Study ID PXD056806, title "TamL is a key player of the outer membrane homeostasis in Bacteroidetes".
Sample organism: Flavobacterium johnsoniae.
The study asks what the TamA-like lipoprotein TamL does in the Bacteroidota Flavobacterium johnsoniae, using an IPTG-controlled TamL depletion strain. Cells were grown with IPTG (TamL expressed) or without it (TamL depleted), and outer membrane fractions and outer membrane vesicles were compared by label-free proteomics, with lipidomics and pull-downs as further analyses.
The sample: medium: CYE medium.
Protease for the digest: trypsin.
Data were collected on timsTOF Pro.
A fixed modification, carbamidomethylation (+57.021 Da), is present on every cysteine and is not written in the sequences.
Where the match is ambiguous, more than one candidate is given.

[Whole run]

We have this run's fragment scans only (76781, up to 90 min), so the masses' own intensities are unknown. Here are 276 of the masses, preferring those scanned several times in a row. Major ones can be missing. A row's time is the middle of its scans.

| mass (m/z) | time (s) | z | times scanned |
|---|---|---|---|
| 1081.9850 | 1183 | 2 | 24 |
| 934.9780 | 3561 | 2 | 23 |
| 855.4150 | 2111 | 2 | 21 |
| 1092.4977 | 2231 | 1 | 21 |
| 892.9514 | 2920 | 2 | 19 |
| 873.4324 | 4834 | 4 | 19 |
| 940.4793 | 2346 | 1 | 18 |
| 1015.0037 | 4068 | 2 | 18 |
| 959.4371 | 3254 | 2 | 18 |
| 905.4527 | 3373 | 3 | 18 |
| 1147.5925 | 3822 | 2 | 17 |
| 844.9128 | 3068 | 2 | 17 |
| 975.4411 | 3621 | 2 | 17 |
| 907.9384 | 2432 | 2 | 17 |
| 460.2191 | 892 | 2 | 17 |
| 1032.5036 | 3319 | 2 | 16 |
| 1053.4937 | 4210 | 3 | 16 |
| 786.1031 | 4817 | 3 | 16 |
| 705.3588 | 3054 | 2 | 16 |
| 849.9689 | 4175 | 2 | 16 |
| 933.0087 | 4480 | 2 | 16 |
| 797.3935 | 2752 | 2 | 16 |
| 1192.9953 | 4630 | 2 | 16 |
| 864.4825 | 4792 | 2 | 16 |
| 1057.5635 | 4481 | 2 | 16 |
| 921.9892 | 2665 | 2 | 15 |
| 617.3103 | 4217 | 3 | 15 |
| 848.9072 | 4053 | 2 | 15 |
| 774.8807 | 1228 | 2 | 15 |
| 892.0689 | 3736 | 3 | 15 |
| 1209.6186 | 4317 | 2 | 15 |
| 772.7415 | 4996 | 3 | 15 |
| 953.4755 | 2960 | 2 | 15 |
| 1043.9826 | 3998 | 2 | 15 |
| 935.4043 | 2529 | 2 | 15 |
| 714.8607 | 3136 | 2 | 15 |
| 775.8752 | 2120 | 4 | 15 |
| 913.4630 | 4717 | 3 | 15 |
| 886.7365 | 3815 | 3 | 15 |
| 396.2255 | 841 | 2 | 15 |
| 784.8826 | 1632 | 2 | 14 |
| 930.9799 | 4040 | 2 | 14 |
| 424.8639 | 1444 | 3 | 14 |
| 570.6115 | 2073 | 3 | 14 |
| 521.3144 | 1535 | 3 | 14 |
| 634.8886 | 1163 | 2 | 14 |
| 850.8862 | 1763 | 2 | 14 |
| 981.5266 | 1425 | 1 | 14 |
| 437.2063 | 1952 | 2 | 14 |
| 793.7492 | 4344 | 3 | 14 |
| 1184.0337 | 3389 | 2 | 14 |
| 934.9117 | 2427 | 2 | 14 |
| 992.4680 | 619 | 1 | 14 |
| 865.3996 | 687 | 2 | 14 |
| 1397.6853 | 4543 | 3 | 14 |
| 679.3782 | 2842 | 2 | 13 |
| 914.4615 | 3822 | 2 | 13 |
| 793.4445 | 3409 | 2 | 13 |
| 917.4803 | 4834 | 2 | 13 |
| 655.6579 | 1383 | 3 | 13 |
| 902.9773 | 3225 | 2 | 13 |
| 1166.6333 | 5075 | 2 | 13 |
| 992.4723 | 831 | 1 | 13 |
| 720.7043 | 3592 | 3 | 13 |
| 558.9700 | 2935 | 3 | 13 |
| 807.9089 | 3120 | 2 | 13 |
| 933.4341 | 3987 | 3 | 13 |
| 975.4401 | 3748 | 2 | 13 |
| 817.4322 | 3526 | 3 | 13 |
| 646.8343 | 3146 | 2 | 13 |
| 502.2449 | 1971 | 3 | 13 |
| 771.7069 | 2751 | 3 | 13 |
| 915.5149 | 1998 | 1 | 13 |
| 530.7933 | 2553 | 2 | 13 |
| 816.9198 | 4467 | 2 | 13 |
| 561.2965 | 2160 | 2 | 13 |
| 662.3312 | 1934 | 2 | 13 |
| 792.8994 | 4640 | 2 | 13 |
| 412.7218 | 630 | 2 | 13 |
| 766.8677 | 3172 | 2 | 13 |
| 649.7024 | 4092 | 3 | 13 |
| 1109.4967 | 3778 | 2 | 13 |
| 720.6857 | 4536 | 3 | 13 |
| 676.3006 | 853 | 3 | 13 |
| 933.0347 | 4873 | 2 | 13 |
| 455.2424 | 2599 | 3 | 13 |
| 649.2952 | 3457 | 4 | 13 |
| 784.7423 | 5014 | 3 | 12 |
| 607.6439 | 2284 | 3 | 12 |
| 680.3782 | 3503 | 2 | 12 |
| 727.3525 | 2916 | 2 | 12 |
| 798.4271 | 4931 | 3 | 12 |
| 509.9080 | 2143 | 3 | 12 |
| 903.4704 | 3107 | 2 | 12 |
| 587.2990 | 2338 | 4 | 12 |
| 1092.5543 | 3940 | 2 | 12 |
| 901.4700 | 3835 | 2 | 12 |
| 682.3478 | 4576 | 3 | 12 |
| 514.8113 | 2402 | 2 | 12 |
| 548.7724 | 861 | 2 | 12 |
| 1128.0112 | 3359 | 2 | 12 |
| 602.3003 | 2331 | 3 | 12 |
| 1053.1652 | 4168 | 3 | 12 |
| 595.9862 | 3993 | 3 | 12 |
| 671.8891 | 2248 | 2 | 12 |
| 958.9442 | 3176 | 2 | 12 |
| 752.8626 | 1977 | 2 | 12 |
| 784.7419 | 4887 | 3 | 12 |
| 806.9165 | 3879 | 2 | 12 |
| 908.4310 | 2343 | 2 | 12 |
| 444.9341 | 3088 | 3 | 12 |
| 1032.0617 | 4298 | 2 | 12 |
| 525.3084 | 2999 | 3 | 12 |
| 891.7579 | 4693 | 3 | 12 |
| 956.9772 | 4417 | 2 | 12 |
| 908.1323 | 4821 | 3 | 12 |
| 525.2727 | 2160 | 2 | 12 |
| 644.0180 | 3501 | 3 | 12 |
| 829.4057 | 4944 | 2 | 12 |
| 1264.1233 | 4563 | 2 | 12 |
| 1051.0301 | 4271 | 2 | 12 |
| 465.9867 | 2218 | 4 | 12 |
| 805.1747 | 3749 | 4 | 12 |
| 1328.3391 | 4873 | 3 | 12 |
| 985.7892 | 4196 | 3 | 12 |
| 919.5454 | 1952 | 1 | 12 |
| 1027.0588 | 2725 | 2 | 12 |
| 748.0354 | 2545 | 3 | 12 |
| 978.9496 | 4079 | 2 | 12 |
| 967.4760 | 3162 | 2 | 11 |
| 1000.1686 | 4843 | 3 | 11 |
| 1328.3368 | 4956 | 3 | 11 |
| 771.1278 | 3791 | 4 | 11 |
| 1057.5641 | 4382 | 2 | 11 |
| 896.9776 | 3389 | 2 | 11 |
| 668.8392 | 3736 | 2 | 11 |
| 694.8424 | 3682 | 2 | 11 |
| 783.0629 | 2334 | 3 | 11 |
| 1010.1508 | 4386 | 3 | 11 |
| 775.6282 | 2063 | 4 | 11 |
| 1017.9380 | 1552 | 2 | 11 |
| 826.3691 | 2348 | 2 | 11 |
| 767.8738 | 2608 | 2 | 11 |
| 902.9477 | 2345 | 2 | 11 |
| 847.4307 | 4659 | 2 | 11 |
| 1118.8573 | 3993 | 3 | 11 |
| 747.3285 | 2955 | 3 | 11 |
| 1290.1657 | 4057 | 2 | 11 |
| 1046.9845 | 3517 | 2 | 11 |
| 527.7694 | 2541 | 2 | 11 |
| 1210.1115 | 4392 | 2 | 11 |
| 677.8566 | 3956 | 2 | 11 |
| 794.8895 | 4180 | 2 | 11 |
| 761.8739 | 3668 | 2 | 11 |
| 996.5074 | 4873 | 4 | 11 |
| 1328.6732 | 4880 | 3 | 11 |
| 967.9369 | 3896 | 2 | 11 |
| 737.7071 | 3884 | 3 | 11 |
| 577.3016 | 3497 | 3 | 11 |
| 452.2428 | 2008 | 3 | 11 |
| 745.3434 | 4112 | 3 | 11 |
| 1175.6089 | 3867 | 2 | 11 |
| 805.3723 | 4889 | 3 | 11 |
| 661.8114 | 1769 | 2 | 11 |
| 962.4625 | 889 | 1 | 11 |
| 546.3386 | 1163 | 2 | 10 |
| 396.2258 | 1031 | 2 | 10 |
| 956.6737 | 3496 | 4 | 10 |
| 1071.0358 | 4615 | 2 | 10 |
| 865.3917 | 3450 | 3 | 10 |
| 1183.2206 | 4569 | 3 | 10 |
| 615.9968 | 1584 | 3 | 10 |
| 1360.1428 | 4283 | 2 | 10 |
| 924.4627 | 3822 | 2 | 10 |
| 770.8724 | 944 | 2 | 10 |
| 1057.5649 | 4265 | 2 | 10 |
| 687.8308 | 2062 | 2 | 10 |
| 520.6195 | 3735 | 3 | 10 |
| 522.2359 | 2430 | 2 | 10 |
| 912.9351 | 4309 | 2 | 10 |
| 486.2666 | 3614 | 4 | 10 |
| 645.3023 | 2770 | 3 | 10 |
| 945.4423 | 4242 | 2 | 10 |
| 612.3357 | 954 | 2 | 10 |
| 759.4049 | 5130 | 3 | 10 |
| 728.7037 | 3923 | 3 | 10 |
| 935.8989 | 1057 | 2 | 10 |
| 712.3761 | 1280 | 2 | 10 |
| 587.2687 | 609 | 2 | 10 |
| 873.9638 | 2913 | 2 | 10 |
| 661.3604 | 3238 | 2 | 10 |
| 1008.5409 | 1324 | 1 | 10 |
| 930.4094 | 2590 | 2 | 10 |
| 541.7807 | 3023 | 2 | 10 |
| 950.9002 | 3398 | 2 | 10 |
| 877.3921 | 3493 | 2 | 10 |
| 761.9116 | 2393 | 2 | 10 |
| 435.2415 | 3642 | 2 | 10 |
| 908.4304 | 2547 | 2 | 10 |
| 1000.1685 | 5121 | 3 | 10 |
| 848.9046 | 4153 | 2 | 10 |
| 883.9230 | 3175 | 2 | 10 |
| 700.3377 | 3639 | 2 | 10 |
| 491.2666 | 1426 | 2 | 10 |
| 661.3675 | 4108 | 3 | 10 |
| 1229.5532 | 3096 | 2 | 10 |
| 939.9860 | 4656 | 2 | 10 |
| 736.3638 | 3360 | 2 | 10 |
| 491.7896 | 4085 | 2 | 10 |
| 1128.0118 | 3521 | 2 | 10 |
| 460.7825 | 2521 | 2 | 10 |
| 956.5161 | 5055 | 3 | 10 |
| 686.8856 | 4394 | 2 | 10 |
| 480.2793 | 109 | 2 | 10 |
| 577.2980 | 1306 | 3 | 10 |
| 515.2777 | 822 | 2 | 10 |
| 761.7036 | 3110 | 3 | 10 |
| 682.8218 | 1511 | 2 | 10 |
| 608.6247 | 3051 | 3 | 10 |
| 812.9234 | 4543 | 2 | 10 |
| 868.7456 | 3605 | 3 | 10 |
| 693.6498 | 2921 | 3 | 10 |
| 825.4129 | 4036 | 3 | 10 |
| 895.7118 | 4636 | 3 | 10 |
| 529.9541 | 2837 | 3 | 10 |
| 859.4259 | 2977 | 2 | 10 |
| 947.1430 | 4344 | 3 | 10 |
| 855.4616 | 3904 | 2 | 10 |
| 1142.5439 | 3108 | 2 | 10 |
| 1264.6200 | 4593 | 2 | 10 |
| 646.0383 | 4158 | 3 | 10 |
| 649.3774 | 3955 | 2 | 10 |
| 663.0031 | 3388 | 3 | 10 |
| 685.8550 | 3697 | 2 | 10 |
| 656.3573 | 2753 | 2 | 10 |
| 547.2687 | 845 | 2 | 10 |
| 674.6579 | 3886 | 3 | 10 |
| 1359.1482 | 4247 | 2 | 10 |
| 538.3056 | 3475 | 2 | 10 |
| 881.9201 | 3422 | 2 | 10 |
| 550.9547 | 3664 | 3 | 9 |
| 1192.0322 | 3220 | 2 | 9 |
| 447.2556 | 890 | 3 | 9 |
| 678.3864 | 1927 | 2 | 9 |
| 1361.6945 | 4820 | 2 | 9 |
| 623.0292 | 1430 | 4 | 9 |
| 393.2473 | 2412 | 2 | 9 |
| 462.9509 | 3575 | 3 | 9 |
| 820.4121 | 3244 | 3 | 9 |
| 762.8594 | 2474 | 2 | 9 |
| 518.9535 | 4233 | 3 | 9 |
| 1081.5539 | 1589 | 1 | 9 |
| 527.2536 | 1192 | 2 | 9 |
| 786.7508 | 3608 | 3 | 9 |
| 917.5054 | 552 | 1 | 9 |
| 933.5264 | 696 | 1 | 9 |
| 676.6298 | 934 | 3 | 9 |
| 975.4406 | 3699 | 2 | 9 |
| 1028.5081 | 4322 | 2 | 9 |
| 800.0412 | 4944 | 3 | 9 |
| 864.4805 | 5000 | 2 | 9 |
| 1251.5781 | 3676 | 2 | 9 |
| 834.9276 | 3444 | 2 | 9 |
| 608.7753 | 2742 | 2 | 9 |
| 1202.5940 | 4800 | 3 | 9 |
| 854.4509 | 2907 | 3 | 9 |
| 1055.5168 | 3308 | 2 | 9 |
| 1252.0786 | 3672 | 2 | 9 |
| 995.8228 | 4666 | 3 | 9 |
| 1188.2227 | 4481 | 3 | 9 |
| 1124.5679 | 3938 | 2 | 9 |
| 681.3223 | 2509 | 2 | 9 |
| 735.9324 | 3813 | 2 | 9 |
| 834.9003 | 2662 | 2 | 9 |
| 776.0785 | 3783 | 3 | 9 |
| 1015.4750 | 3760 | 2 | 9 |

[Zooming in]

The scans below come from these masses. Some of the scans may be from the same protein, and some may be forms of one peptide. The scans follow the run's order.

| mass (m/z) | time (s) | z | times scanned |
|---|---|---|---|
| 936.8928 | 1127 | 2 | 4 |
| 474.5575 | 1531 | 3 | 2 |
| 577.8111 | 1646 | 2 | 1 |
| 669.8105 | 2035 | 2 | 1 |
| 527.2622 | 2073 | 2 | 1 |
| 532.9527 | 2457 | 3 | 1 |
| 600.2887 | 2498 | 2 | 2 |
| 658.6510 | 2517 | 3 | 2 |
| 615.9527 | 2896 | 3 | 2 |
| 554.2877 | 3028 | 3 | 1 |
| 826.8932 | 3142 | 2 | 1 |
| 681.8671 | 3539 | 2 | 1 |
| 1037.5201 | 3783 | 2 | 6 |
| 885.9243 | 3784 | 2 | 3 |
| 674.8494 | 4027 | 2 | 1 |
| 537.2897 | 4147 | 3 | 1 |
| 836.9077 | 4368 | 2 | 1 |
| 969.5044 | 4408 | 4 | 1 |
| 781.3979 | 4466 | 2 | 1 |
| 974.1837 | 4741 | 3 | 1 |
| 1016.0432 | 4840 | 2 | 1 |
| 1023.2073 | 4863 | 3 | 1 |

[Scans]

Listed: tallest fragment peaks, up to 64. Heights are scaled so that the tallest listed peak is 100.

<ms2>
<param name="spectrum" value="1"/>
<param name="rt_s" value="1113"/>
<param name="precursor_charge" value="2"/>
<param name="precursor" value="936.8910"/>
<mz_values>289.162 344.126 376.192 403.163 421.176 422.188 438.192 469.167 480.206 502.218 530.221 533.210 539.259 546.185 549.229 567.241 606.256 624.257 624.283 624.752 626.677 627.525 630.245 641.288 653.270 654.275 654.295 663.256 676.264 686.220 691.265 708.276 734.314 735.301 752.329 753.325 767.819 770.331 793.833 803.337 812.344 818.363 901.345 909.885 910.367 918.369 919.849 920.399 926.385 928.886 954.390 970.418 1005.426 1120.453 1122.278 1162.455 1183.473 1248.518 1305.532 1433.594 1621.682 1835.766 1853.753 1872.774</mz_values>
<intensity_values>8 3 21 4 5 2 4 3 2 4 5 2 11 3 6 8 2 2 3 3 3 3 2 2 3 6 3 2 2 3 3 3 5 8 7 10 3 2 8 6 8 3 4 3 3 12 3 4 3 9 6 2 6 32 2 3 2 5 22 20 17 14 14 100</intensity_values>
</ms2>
Assignment: unknown

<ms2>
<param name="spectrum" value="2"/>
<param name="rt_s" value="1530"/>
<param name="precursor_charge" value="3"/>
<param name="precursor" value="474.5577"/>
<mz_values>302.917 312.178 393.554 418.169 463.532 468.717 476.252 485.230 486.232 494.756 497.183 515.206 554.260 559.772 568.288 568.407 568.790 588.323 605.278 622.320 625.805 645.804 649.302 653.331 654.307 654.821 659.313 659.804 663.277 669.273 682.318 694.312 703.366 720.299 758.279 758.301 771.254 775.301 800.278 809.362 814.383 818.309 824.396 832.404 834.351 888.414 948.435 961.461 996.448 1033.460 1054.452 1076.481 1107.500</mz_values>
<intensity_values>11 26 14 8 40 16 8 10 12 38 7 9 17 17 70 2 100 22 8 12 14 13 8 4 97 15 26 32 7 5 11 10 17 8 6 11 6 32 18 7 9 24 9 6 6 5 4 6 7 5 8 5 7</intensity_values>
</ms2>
Assignment: NGDFREDLYHR [99%]
Source protein: Two-component system, NtrC family, response regulator HydG (SAMN05444388_111137, A0A1M5THR4)
Peak annotations: 312.18 (y2), 588.32 (y4), 703.37 (y5), 832.40 (y6), 494.76 (y7++), 568.29 (y8++), 625.81 (y9++), 654.31 (y10++), 834.35 (b7), 814.38 (y6-H2O), 486.23 (y7-NH3++), 559.77 (y8-NH3++), 645.80 (y10-NH3++)

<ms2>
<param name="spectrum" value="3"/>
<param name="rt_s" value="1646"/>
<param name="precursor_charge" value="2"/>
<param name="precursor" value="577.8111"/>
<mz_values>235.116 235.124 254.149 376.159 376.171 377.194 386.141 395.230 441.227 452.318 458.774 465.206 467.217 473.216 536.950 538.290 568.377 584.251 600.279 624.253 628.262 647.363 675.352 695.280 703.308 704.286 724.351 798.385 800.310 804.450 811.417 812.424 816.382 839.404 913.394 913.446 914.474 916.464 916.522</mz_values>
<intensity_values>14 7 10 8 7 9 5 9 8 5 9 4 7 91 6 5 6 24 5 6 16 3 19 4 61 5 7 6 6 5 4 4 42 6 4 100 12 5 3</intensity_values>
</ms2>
Assignment: LKPITEPHYG [99%]
Source protein: Ammonium transporter (SAMN05444388_101608, A0A1M5GXH6)
Peak annotations: 376.16 (y3), 473.22 (y4), 703.31 (y6), 816.38 (y7), 913.45 (y8), 452.32 (b4), 916.52 (b8), 458.77 (b8++), 584.25 (y5-H2O), 798.39 (y7-H2O), 465.21 (TEPH internal), 538.29 (PITEP internal)

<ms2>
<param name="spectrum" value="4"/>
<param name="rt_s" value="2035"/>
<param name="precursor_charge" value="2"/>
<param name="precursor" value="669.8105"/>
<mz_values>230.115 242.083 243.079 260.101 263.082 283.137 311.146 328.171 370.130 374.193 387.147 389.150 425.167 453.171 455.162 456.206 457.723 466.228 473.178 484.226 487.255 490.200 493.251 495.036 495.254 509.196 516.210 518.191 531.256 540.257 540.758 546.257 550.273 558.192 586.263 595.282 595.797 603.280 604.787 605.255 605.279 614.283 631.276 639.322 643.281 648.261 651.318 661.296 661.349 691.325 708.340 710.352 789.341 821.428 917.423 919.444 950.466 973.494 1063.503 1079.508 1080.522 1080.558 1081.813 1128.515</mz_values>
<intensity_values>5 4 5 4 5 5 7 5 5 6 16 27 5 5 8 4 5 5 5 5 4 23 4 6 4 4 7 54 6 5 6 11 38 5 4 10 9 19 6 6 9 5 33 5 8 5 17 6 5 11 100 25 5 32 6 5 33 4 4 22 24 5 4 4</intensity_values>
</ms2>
Assignment: MQEEIGTGGGGFR [99%]
Source protein: Butirosin biosynthesis protein H, N-terminal (SAMN05444388_101851, A0A1M6PZD4)
Peak annotations: 493.25 (y5), 550.27 (y6), 651.32 (y7), 708.34 (y8), 821.43 (y9), 950.47 (y10), 1079.51 (y11), 540.26 (y11++), 389.15 (b3), 518.19 (b4), 631.28 (b5), 789.34 (b7), 531.26 (y11-H2O++), 595.28 (y12-H2O++), 243.08 (b2-NH3), 603.28 (a5), 661.30 (parent-NH3++), 540.76 (y11++ iso1)

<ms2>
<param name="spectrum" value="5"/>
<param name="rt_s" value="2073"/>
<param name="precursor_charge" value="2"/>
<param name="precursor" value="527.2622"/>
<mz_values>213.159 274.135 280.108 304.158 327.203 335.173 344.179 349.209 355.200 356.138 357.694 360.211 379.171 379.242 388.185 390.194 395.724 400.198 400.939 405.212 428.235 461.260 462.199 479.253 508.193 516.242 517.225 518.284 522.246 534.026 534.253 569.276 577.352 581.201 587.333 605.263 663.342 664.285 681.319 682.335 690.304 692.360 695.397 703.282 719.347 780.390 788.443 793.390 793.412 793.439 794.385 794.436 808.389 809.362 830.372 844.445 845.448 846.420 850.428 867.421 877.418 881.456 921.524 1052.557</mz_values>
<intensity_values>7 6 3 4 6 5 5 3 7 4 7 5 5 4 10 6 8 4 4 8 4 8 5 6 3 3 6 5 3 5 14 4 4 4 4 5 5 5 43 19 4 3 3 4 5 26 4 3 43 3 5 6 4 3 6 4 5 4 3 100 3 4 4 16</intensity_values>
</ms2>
Assignment: SVSVFETER [99%]
Source protein: T9SS type A sorting domain-containing protein (Fjoh_3108, A5FF99)
Peak annotations: 304.16 (y2), 405.21 (y3), 534.25 (y4), 681.32 (y5), 780.39 (y6), 867.42 (y7), 274.14 (b3), 388.19 (y3-NH3), 516.24 (y4-H2O), 517.23 (y4-NH3), 664.29 (y5-NH3), 355.20 (b4-H2O)

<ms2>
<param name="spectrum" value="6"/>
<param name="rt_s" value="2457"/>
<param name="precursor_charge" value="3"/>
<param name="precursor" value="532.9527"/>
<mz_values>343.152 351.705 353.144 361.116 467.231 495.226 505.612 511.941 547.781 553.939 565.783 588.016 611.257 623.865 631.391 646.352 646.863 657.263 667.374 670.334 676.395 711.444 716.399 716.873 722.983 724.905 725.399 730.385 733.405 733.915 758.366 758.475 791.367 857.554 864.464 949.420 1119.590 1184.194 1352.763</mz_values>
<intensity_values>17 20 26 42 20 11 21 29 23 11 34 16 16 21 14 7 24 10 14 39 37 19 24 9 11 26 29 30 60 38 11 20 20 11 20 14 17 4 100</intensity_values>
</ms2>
Assignment: MNDLHEVQKEIIK [99%]
Source protein: Uncharacterized protein (SAMN05444388_110120, A0A1M5SST7)
Peak annotations: 758.48 (y6), 857.55 (y7), 676.40 (y11++), 733.41 (y12++), 361.12 (b3), 611.26 (b5), 667.37 (y11-H2O++), 724.91 (y12-NH3++), 949.42 (b8-H2O), 716.87 (b12-H2O++)

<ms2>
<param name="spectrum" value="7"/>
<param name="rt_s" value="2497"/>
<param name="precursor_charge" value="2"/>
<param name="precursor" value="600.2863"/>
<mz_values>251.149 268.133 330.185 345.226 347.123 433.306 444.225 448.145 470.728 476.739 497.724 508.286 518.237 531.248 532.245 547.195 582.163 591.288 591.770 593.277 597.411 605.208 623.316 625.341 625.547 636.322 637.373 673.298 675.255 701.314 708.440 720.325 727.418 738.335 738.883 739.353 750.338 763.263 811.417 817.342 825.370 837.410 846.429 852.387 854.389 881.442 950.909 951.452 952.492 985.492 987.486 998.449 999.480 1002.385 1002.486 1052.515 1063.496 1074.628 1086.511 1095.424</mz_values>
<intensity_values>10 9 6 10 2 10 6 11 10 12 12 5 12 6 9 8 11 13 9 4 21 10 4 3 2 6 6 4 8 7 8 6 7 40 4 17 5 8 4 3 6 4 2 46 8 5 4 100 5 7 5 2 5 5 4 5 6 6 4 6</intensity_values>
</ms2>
Assignment: FTVNDDYAVR [99%]
Source protein: DNA polymerase III subunit alpha (Fjoh_1310, A5FKC9)
Peak annotations: 345.23 (y3), 508.29 (y4), 623.32 (y5), 738.34 (y6), 852.39 (y7), 951.45 (y8), 1052.52 (y9), 720.33 (y6-H2O), 518.24 (y9-NH3++), 330.19 (b3-H2O), 444.23 (b4-H2O), 675.26 (b6-NH3), 591.29 (parent-H2O++), 591.77 (parent-NH3++)

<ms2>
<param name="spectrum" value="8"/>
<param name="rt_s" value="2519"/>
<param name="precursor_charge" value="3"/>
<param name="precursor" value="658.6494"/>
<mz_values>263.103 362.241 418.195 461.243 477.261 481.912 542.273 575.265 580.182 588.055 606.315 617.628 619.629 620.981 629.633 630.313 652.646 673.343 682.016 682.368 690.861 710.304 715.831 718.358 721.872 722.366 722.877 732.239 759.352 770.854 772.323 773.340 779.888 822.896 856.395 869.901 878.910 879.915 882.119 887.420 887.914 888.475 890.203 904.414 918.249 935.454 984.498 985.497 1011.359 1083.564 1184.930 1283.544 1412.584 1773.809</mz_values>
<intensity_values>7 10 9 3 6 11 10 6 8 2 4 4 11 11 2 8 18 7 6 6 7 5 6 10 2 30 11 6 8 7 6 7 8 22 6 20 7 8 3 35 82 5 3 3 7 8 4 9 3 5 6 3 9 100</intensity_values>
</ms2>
Assignment: SLESDPDFVKSYEDSKK [99%]
Source protein: cytochrome-c oxidase (Fjoh_2537, A5FGW0)
Peak annotations: 362.24 (y3), 477.26 (y4), 606.32 (y5), 856.40 (y7), 984.50 (y8), 1083.56 (y9), 673.34 (y11++), 721.87 (y12++), 822.90 (y14++), 1773.81 (y15), 887.42 (y15++), 770.85 (y13-NH3++), 878.91 (y15-NH3++), 935.45 (y16-NH3++), 652.65 (parent-H2O+++)

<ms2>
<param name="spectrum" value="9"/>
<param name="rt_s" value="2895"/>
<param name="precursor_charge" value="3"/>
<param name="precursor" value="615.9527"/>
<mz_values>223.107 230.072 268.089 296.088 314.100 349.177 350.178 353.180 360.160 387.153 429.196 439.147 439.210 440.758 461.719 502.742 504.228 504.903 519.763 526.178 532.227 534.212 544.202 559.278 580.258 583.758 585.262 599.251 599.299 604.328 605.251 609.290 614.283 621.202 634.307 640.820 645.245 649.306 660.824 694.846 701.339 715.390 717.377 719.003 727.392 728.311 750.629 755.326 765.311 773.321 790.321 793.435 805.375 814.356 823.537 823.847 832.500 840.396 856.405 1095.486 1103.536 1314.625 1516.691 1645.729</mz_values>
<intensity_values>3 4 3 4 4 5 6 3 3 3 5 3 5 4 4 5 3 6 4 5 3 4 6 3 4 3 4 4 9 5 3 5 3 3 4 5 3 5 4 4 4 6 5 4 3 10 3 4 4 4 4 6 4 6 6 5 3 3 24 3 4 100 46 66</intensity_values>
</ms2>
Relative to scan 8, the neutral mass is about 128.09 Da lighter. Shifted by that mass, divided by the ion's charge: scan 8's y4 to 349.18 (y3 here), y7 to 728.31 (y6 here), y8 to 856.41 (y7 here), y11++ to 609.29 (y10++ here), y15 to 1645.73 (y14 here).
Assignment: SLESDPDFVKSYEDSK [90%]
Source protein: cytochrome-c oxidase (Fjoh_2537, A5FGW0)
Peak annotations: 349.18 (y3), 728.31 (y6), 856.41 (y7), 609.29 (y10++), 1314.63 (y11), 1516.69 (y13), 1645.73 (y14), 532.23 (b5), 649.31 (y11-NH3++), 814.36 (y14-H2O++)

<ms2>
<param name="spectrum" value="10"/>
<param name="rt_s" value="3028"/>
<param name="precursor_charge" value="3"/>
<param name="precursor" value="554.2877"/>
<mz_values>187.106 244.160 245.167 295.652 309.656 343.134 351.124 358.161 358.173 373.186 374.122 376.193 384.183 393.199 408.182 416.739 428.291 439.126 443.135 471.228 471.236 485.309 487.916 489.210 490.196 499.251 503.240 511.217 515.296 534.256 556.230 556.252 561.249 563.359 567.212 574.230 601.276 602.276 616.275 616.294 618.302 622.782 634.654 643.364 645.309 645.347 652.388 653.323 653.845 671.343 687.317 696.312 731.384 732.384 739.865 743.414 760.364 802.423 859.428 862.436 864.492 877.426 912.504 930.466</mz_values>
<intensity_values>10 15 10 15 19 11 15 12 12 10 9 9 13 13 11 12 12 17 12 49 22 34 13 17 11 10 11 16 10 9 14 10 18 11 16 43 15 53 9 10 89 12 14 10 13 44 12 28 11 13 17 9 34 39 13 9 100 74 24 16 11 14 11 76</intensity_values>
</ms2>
Assignment: KNNNFIAVDCGAIPK [99%]
Source protein: Two-component system, NtrC family, response regulator HydG (SAMN05444388_111137, A0A1M5THR4)
Peak annotations: 428.29 (y4), 485.31 (y5), 645.35 (y6), 760.36 (y7), 859.43 (y8), 930.47 (y9), 471.23 (b4), 618.30 (b5), 309.66 (b5++), 731.38 (b6), 802.42 (b7), 601.28 (b5-NH3), 393.20 (b7-NH3++), 343.13 (NNN internal)

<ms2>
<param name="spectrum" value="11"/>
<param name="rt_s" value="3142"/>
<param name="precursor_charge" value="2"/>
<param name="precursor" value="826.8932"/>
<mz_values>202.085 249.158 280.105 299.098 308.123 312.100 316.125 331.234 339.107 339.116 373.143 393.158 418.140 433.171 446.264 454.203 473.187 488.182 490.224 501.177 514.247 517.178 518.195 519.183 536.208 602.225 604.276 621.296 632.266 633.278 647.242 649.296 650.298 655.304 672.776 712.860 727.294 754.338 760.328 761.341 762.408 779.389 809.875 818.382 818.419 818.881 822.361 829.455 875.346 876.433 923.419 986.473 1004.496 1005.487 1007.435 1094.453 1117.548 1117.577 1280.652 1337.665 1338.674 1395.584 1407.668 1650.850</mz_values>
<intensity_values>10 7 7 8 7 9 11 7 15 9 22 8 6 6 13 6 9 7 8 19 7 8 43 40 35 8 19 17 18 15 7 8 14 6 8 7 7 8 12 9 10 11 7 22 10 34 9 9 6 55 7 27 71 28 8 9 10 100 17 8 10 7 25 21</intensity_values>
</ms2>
Assignment: GGNSGYIQDSDLDAIK [99%]
Source protein: Pimeloyl-ACP methyl ester carboxylesterase (SAMN05444388_101213, A0A1M5G1D8)
Peak annotations: 331.23 (y3), 446.26 (y4), 876.43 (y8), 1004.50 (y9), 1117.58 (y10), 1280.65 (y11), 1337.67 (y12), 712.86 (y13++), 316.13 (b4), 373.14 (b5), 536.21 (b6), 649.30 (b7), 1094.45 (b11), 986.47 (y9-H2O), 1407.67 (y13-NH3), 299.10 (b4-NH3), 518.20 (b6-H2O), 519.18 (b6-NH3), 632.27 (b7-NH3), 760.33 (b8-NH3), 875.35 (b9-NH3), 818.38 (parent-NH3++), 202.09 (NS internal), 308.12 (SGY internal), 818.88 (parent-NH3++ iso1), 1338.67 (y12 iso1)

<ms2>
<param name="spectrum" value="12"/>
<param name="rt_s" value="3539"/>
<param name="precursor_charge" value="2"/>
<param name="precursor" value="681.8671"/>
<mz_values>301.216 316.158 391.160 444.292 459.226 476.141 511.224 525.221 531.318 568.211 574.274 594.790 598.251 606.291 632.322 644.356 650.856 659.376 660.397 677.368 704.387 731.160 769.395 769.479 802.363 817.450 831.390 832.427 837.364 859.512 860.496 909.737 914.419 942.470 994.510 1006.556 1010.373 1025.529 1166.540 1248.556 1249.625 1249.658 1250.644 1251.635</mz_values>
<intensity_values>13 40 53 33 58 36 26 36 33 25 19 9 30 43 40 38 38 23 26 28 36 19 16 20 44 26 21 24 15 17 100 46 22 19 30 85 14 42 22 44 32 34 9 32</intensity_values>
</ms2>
Assignment: INEFSIQSPSLK [90%]
Source protein: Two-component system, NtrC family, response regulator HydG (SAMN05444388_111137, A0A1M5THR4)
Peak annotations: 444.29 (y4), 531.32 (y5), 659.38 (y6), 1006.56 (y9), 1249.66 (y11), 832.43 (b7)

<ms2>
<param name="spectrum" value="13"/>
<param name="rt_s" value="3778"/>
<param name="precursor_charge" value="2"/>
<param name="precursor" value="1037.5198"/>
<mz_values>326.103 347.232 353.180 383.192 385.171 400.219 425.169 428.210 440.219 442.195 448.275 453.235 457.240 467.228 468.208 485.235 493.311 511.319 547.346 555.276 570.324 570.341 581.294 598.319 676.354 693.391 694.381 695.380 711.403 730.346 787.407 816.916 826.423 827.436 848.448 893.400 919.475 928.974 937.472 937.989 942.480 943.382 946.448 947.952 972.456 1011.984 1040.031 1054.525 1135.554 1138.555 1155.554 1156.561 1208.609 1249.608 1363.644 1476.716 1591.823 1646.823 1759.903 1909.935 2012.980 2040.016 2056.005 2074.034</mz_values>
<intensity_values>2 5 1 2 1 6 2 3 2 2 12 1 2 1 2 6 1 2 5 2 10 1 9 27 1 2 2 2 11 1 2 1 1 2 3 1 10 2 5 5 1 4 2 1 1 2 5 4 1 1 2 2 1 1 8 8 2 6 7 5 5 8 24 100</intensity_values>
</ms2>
Assignment: no reliable match

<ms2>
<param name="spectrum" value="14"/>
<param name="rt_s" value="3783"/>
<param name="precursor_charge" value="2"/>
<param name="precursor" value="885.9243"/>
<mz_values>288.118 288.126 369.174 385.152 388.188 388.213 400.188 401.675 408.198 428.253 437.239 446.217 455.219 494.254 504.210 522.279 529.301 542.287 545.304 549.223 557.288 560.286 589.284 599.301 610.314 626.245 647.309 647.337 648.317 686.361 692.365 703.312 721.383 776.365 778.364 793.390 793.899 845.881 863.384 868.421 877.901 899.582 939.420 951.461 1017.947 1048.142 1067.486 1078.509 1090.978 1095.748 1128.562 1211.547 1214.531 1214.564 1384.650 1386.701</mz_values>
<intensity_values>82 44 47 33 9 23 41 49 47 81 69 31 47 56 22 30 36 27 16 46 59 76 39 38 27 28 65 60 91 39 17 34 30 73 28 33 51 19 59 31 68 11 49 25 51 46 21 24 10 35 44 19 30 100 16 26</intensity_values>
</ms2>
Assignment: GETVGIFQYESPGMQK [99%]
Source protein: DNA polymerase III subunit alpha (Fjoh_1310, A5FKC9)
Peak annotations: 560.29 (y5), 647.31 (y6), 776.37 (y7), 939.42 (y8), 1067.49 (y9), 1214.56 (y10), 1384.65 (y12), 288.12 (b3), 557.29 (b6), 1211.55 (b11), 369.17 (b4-H2O), 686.36 (b7-H2O)

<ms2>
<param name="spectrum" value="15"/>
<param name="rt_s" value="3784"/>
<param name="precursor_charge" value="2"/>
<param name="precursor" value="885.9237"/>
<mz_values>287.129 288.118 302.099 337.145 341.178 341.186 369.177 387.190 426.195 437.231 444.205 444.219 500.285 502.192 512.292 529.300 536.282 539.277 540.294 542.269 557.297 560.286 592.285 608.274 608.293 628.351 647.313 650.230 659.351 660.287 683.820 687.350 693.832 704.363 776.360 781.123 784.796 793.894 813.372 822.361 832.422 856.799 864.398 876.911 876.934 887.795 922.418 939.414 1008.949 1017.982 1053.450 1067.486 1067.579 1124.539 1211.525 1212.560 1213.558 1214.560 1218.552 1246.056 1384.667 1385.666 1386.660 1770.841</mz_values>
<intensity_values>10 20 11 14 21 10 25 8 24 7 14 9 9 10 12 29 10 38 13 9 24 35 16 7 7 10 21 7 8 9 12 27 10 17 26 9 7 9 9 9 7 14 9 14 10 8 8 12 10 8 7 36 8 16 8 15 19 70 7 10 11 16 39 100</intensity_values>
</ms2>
Same precursor as scan 14 and at about the same time. The peaks in common include scan 14's b6, y5, y6, y7, y8, y9, y10 and y12.
Assignment: GETVGIFQYESPGMQK [99%]
Source protein: DNA polymerase III subunit alpha (Fjoh_1310, A5FKC9)
Peak annotations: 560.29 (y5), 647.31 (y6), 776.36 (y7), 939.41 (y8), 1067.49 (y9), 1214.56 (y10), 1384.67 (y12), 288.12 (b3), 387.19 (b4), 444.21 (b5), 557.30 (b6), 704.36 (b7), 832.42 (b8), 1124.54 (b10), 683.82 (y12-H2O++), 369.18 (b4-H2O), 426.20 (b5-H2O), 539.28 (b6-H2O), 529.30 (a6), 876.91 (parent-H2O++), 1770.84 (parent), 1385.67 (y12 iso1)

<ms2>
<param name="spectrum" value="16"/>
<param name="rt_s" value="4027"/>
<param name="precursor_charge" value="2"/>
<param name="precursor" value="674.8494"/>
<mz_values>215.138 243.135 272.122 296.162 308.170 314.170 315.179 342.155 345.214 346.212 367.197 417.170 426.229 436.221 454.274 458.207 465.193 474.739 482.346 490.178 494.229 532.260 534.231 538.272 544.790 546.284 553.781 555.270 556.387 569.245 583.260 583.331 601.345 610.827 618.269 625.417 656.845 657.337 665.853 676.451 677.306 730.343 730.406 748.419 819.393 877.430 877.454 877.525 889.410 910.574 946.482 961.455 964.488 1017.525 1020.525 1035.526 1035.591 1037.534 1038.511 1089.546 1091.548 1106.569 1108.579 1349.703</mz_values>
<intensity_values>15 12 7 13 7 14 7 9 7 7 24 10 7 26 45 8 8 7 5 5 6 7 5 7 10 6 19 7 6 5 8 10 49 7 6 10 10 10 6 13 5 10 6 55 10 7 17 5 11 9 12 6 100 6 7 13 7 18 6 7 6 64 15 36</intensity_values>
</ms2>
Assignment: ELAASEFFGHLK [99%]
Source protein: Two-component system, NtrC family, response regulator HydG (SAMN05444388_111137, A0A1M5THR4)
Peak annotations: 454.27 (y4), 601.35 (y5), 748.42 (y6), 877.45 (y7), 964.49 (y8), 1035.53 (y9), 1106.57 (y10), 553.78 (y10++), 243.14 (b2), 314.17 (b3), 946.48 (y8-H2O), 1017.53 (y9-H2O), 1089.55 (y10-NH3), 544.79 (y10-H2O++), 296.16 (b3-H2O), 367.20 (b4-H2O), 730.34 (b7-H2O), 215.14 (a2), 665.85 (parent-H2O++), 308.17 (GHL internal), 342.16 (FGH internal)

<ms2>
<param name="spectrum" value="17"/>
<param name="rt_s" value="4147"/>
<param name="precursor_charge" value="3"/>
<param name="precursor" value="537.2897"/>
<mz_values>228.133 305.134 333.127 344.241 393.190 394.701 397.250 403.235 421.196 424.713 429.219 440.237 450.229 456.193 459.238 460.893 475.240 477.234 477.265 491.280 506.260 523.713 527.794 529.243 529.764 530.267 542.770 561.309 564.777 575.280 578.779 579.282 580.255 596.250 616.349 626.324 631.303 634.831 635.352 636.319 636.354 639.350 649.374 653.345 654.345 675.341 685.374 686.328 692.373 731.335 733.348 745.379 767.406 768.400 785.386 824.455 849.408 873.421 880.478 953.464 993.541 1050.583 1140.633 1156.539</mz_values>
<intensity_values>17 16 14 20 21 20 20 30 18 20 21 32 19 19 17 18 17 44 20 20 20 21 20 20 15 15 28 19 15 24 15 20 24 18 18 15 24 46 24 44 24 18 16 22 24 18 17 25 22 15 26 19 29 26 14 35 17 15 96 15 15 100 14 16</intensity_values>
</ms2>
Assignment: NLNFAGIINNVQHR [99%]
Source protein: DNA polymerase III subunit alpha (Fjoh_1310, A5FKC9)
Peak annotations: 440.24 (y3), 653.35 (y5), 767.41 (y6), 880.48 (y7), 993.54 (y8), 1050.58 (y9), 561.31 (y10++), 228.13 (b2), 636.32 (y5-NH3), 626.32 (y11-NH3++)

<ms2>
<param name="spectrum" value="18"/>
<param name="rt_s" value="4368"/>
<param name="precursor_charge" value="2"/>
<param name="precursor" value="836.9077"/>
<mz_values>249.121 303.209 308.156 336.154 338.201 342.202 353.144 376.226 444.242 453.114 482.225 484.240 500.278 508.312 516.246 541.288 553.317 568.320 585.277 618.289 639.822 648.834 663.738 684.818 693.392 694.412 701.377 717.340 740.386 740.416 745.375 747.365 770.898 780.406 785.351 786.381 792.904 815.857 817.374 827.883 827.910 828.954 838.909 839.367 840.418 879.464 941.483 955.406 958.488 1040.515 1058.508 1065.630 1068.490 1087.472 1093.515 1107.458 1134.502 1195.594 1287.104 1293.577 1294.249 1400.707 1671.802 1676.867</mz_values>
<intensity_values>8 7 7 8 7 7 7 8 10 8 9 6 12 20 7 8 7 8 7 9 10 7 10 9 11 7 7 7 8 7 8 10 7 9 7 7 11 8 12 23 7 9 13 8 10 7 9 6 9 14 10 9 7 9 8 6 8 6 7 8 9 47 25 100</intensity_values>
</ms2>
Assignment: GQSPPLLWIGCSDSR [90%]
Source protein: Carbonic anhydrase 2 (SAMN05444388_102319, A0A1M5IZK7)
Peak annotations: 1093.52 (y9), 1400.71 (y12), 693.39 (b7), 879.46 (b8), 353.14 (b4-NH3), 827.91 (parent-H2O++)

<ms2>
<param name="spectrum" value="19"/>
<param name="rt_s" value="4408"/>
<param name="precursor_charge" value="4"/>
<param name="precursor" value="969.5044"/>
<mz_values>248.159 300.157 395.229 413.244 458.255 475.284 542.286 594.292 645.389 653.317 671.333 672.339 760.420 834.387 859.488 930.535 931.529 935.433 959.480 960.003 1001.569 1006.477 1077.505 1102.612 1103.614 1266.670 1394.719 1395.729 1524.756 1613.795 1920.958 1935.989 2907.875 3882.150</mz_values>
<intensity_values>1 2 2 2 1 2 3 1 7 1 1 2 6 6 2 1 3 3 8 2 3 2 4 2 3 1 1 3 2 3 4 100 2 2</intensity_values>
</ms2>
Assignment: none found
Some peaks fit a peptide that may have been co-isolated: TPTIEEYTAAVDGINLTK, 2+, precursor 968.50. Ions: 248.16 (y2), 300.16 (b3), 475.28 (y4), 645.39 (y6), 760.42 (y7), 834.39 (b7), 859.49 (y8), 935.43 (b8), 1001.57 (y10), 1006.48 (b9), 1077.51 (b10), 1102.61 (y11), 1394.72 (y13)

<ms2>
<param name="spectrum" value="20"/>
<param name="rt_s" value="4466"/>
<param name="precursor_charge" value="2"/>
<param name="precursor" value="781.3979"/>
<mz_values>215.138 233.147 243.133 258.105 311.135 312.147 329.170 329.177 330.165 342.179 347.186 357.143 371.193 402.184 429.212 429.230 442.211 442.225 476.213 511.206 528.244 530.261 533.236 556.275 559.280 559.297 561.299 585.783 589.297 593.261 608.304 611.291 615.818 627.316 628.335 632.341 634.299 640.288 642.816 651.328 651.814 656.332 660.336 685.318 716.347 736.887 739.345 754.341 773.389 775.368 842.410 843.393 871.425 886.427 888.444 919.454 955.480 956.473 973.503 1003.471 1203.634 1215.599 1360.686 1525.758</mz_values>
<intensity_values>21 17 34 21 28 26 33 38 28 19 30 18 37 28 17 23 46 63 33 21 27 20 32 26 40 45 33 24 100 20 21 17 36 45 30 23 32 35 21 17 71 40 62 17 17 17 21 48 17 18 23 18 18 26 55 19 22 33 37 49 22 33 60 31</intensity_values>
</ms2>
Assignment: LEQAFADLNNVNTL [99%]
Source protein: Fructose-bisphosphate aldolase (SAMN05444388_101478, A0A1M6QUP5)
Peak annotations: 233.15 (y2), 347.19 (y3), 973.50 (y9), 243.13 (b2), 371.19 (b3), 442.23 (b4), 589.30 (b5), 660.34 (b6), 775.37 (b7), 888.44 (b8), 1215.60 (b11), 329.18 (y3-H2O), 330.17 (y3-NH3), 429.23 (y4-NH3), 656.33 (y6-H2O), 955.48 (y9-H2O), 956.47 (y9-NH3), 871.43 (b8-NH3), 215.14 (a2), 561.30 (a5), 632.34 (a6), 342.18 (LNN internal), 429.21 (NVNT internal), 476.21 (EQAF internal)

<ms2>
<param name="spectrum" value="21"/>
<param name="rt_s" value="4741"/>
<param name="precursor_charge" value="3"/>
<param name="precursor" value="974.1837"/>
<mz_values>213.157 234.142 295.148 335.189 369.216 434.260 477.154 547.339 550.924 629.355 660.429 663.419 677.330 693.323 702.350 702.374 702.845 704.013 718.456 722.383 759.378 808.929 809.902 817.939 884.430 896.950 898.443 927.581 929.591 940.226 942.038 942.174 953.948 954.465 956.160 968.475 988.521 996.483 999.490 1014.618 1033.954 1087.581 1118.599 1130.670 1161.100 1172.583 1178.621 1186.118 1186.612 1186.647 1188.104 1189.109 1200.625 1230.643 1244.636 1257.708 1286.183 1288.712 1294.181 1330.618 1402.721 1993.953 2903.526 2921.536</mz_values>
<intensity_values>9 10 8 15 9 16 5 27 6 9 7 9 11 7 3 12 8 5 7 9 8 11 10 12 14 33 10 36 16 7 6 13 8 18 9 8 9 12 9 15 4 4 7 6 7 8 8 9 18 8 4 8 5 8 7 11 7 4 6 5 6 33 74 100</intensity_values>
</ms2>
Assignment: VLSYSPDKNLGLDNFENSPLGLIVTSK [90%]
Source protein: T9SS type A sorting domain-containing protein (Fjoh_3108, A5FF99)
Peak annotations: 234.14 (y2), 335.19 (y3), 434.26 (y4), 547.34 (y5), 660.43 (y6), 927.58 (y9), 1014.62 (y10), 1257.71 (y12), 629.36 (y12++), 1186.12 (y22++), 213.16 (b2), 1402.72 (b13), 896.95 (b16++), 953.95 (b17++), 1993.95 (b18), 1186.61 (y22++ iso1)

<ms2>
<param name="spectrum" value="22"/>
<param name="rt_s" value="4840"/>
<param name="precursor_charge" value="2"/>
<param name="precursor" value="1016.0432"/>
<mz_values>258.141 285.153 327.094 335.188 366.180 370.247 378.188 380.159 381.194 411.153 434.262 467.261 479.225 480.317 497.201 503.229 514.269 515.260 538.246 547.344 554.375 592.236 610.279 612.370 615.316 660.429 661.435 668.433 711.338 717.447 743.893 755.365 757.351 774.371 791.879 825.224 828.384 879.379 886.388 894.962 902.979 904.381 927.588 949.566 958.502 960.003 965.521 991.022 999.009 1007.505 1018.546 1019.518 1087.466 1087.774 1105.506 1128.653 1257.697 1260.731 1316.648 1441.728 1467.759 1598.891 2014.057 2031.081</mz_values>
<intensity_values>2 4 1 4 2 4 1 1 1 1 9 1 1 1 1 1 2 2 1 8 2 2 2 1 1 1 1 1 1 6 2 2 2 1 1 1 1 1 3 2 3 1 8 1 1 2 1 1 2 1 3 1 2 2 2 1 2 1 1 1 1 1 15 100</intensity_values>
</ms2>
Relative to scan 21, this peptide measures about 889.46 Da lighter. Shared peaks include scan 21's y3, y4, y5, y6, y9 and y12.
Assignment: NLGLDNFENSPLGLIVTSK [99%]
Source protein: T9SS type A sorting domain-containing protein (Fjoh_3108, A5FF99)
Peak annotations: 335.19 (y3), 434.26 (y4), 547.34 (y5), 660.43 (y6), 717.45 (y7), 927.59 (y9), 1128.65 (y11), 1257.70 (y12), 285.15 (b3), 774.37 (b7), 610.28 (b6-NH3), 757.35 (b7-NH3), 886.39 (b8-NH3), 1087.47 (b10-NH3), 1007.51 (parent-NH3++)

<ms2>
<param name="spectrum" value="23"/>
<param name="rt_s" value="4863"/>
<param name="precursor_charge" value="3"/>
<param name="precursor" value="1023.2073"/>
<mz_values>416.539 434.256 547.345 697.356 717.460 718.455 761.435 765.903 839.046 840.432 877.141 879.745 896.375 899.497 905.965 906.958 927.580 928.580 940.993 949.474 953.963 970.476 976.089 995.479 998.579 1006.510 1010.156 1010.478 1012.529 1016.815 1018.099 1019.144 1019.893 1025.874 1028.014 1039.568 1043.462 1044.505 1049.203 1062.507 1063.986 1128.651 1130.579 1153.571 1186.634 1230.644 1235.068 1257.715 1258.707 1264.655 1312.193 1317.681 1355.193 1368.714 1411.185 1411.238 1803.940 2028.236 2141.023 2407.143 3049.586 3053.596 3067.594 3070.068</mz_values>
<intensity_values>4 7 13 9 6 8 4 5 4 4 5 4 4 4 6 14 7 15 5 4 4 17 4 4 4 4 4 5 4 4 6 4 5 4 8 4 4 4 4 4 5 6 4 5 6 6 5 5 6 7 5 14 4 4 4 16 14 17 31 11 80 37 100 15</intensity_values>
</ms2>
Relative to scan 21, the neutral mass is about 147.07 Da heavier. The peaks in common include that scan's y4, y5, y9 and y12. Moved by the same mass, divided by the ion's charge: that scan's b16++ to 970.48 (b17++ here), b18 to 2141.02 (b19 here).
Assignment: FVLSYSPDKNLGLDNFENSPLGLIVTSK [90%]
Source protein: T9SS type A sorting domain-containing protein (Fjoh_3108, A5FF99)
Peak annotations: 434.26 (y4), 547.35 (y5), 717.46 (y7), 927.58 (y9), 1128.65 (y11), 1257.72 (y12), 1803.94 (y17), 1411.24 (y26++), 697.36 (b6), 1264.66 (b11), 905.97 (b16++), 970.48 (b17++), 2141.02 (b19), 1317.68 (b24++), 1062.51 (b19-NH3++), 3067.59 (parent)

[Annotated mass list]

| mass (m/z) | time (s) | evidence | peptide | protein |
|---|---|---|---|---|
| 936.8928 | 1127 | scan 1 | unknown | - |
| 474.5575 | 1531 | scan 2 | NGDFREDLYHR | Two-component system, NtrC family, response regulator HydG (A0A1M5THR4) |
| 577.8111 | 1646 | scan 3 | LKPITEPHYG | Ammonium transporter (A0A1M5GXH6) |
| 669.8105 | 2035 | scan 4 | MQEEIGTGGGGFR | Butirosin biosynthesis protein H, N-terminal (A0A1M6PZD4) |
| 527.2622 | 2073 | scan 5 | SVSVFETER | T9SS type A sorting domain-containing protein (A5FF99) |
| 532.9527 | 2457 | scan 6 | MNDLHEVQKEIIK | Uncharacterized protein (A0A1M5SST7) |
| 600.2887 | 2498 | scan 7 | FTVNDDYAVR | DNA polymerase III subunit alpha (A5FKC9) |
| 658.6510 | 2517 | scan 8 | SLESDPDFVKSYEDSKK | cytochrome-c oxidase (A5FGW0) |
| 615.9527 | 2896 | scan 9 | SLESDPDFVKSYEDSK | cytochrome-c oxidase (A5FGW0) |
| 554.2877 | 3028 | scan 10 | KNNNFIAVDCGAIPK | Two-component system, NtrC family, response regulator HydG (A0A1M5THR4) |
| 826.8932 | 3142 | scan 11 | GGNSGYIQDSDLDAIK | Pimeloyl-ACP methyl ester carboxylesterase (A0A1M5G1D8) |
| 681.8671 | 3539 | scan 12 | INEFSIQSPSLK | Two-component system, NtrC family, response regulator HydG (A0A1M5THR4) |
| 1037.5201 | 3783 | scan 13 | unknown | - |
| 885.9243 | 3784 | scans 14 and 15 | GETVGIFQYESPGMQK | DNA polymerase III subunit alpha (A5FKC9) |
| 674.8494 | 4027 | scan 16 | ELAASEFFGHLK | Two-component system, NtrC family, response regulator HydG (A0A1M5THR4) |
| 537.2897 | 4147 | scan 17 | NLNFAGIINNVQHR | DNA polymerase III subunit alpha (A5FKC9) |
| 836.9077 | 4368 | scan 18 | GQSPPLLWIGCSDSR | Carbonic anhydrase 2 (A0A1M5IZK7) |
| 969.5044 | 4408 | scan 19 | unknown | - |
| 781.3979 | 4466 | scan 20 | LEQAFADLNNVNTL | Fructose-bisphosphate aldolase (A0A1M6QUP5) |
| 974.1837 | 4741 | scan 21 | VLSYSPDKNLGLDNFENSPLGLIVTSK | T9SS type A sorting domain-containing protein (A5FF99) |
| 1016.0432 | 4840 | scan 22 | NLGLDNFENSPLGLIVTSK | T9SS type A sorting domain-containing protein (A5FF99) |
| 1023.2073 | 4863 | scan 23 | FVLSYSPDKNLGLDNFENSPLGLIVTSK | T9SS type A sorting domain-containing protein (A5FF99) |

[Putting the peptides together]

- Scans 2, 10, 12 and 16: 4 peptides of Two-component system, NtrC family, response regulator HydG (SAMN05444388_111137, A0A1M5THR4). These scans cover residues 196-222 and 298-320 of its 453 residues.
- Scans 5, 21, 22 and 23: 4 peptides of T9SS type A sorting domain-containing protein (Fjoh_3108, A5FF99). These scans cover residues 47-55 and 184-211 of its 278 residues.
- Scans 7, 14, 15 and 17: 3 peptides of DNA polymerase III subunit alpha (Fjoh_1310, A5FKC9). These scans cover residues 905-920, 1118-1127 and 1295-1308 of its 1510 residues.
- Scans 8 and 9: 2 peptides of cytochrome-c oxidase (Fjoh_2537, A5FGW0). These scans cover residues 674-690 of its 727 residues.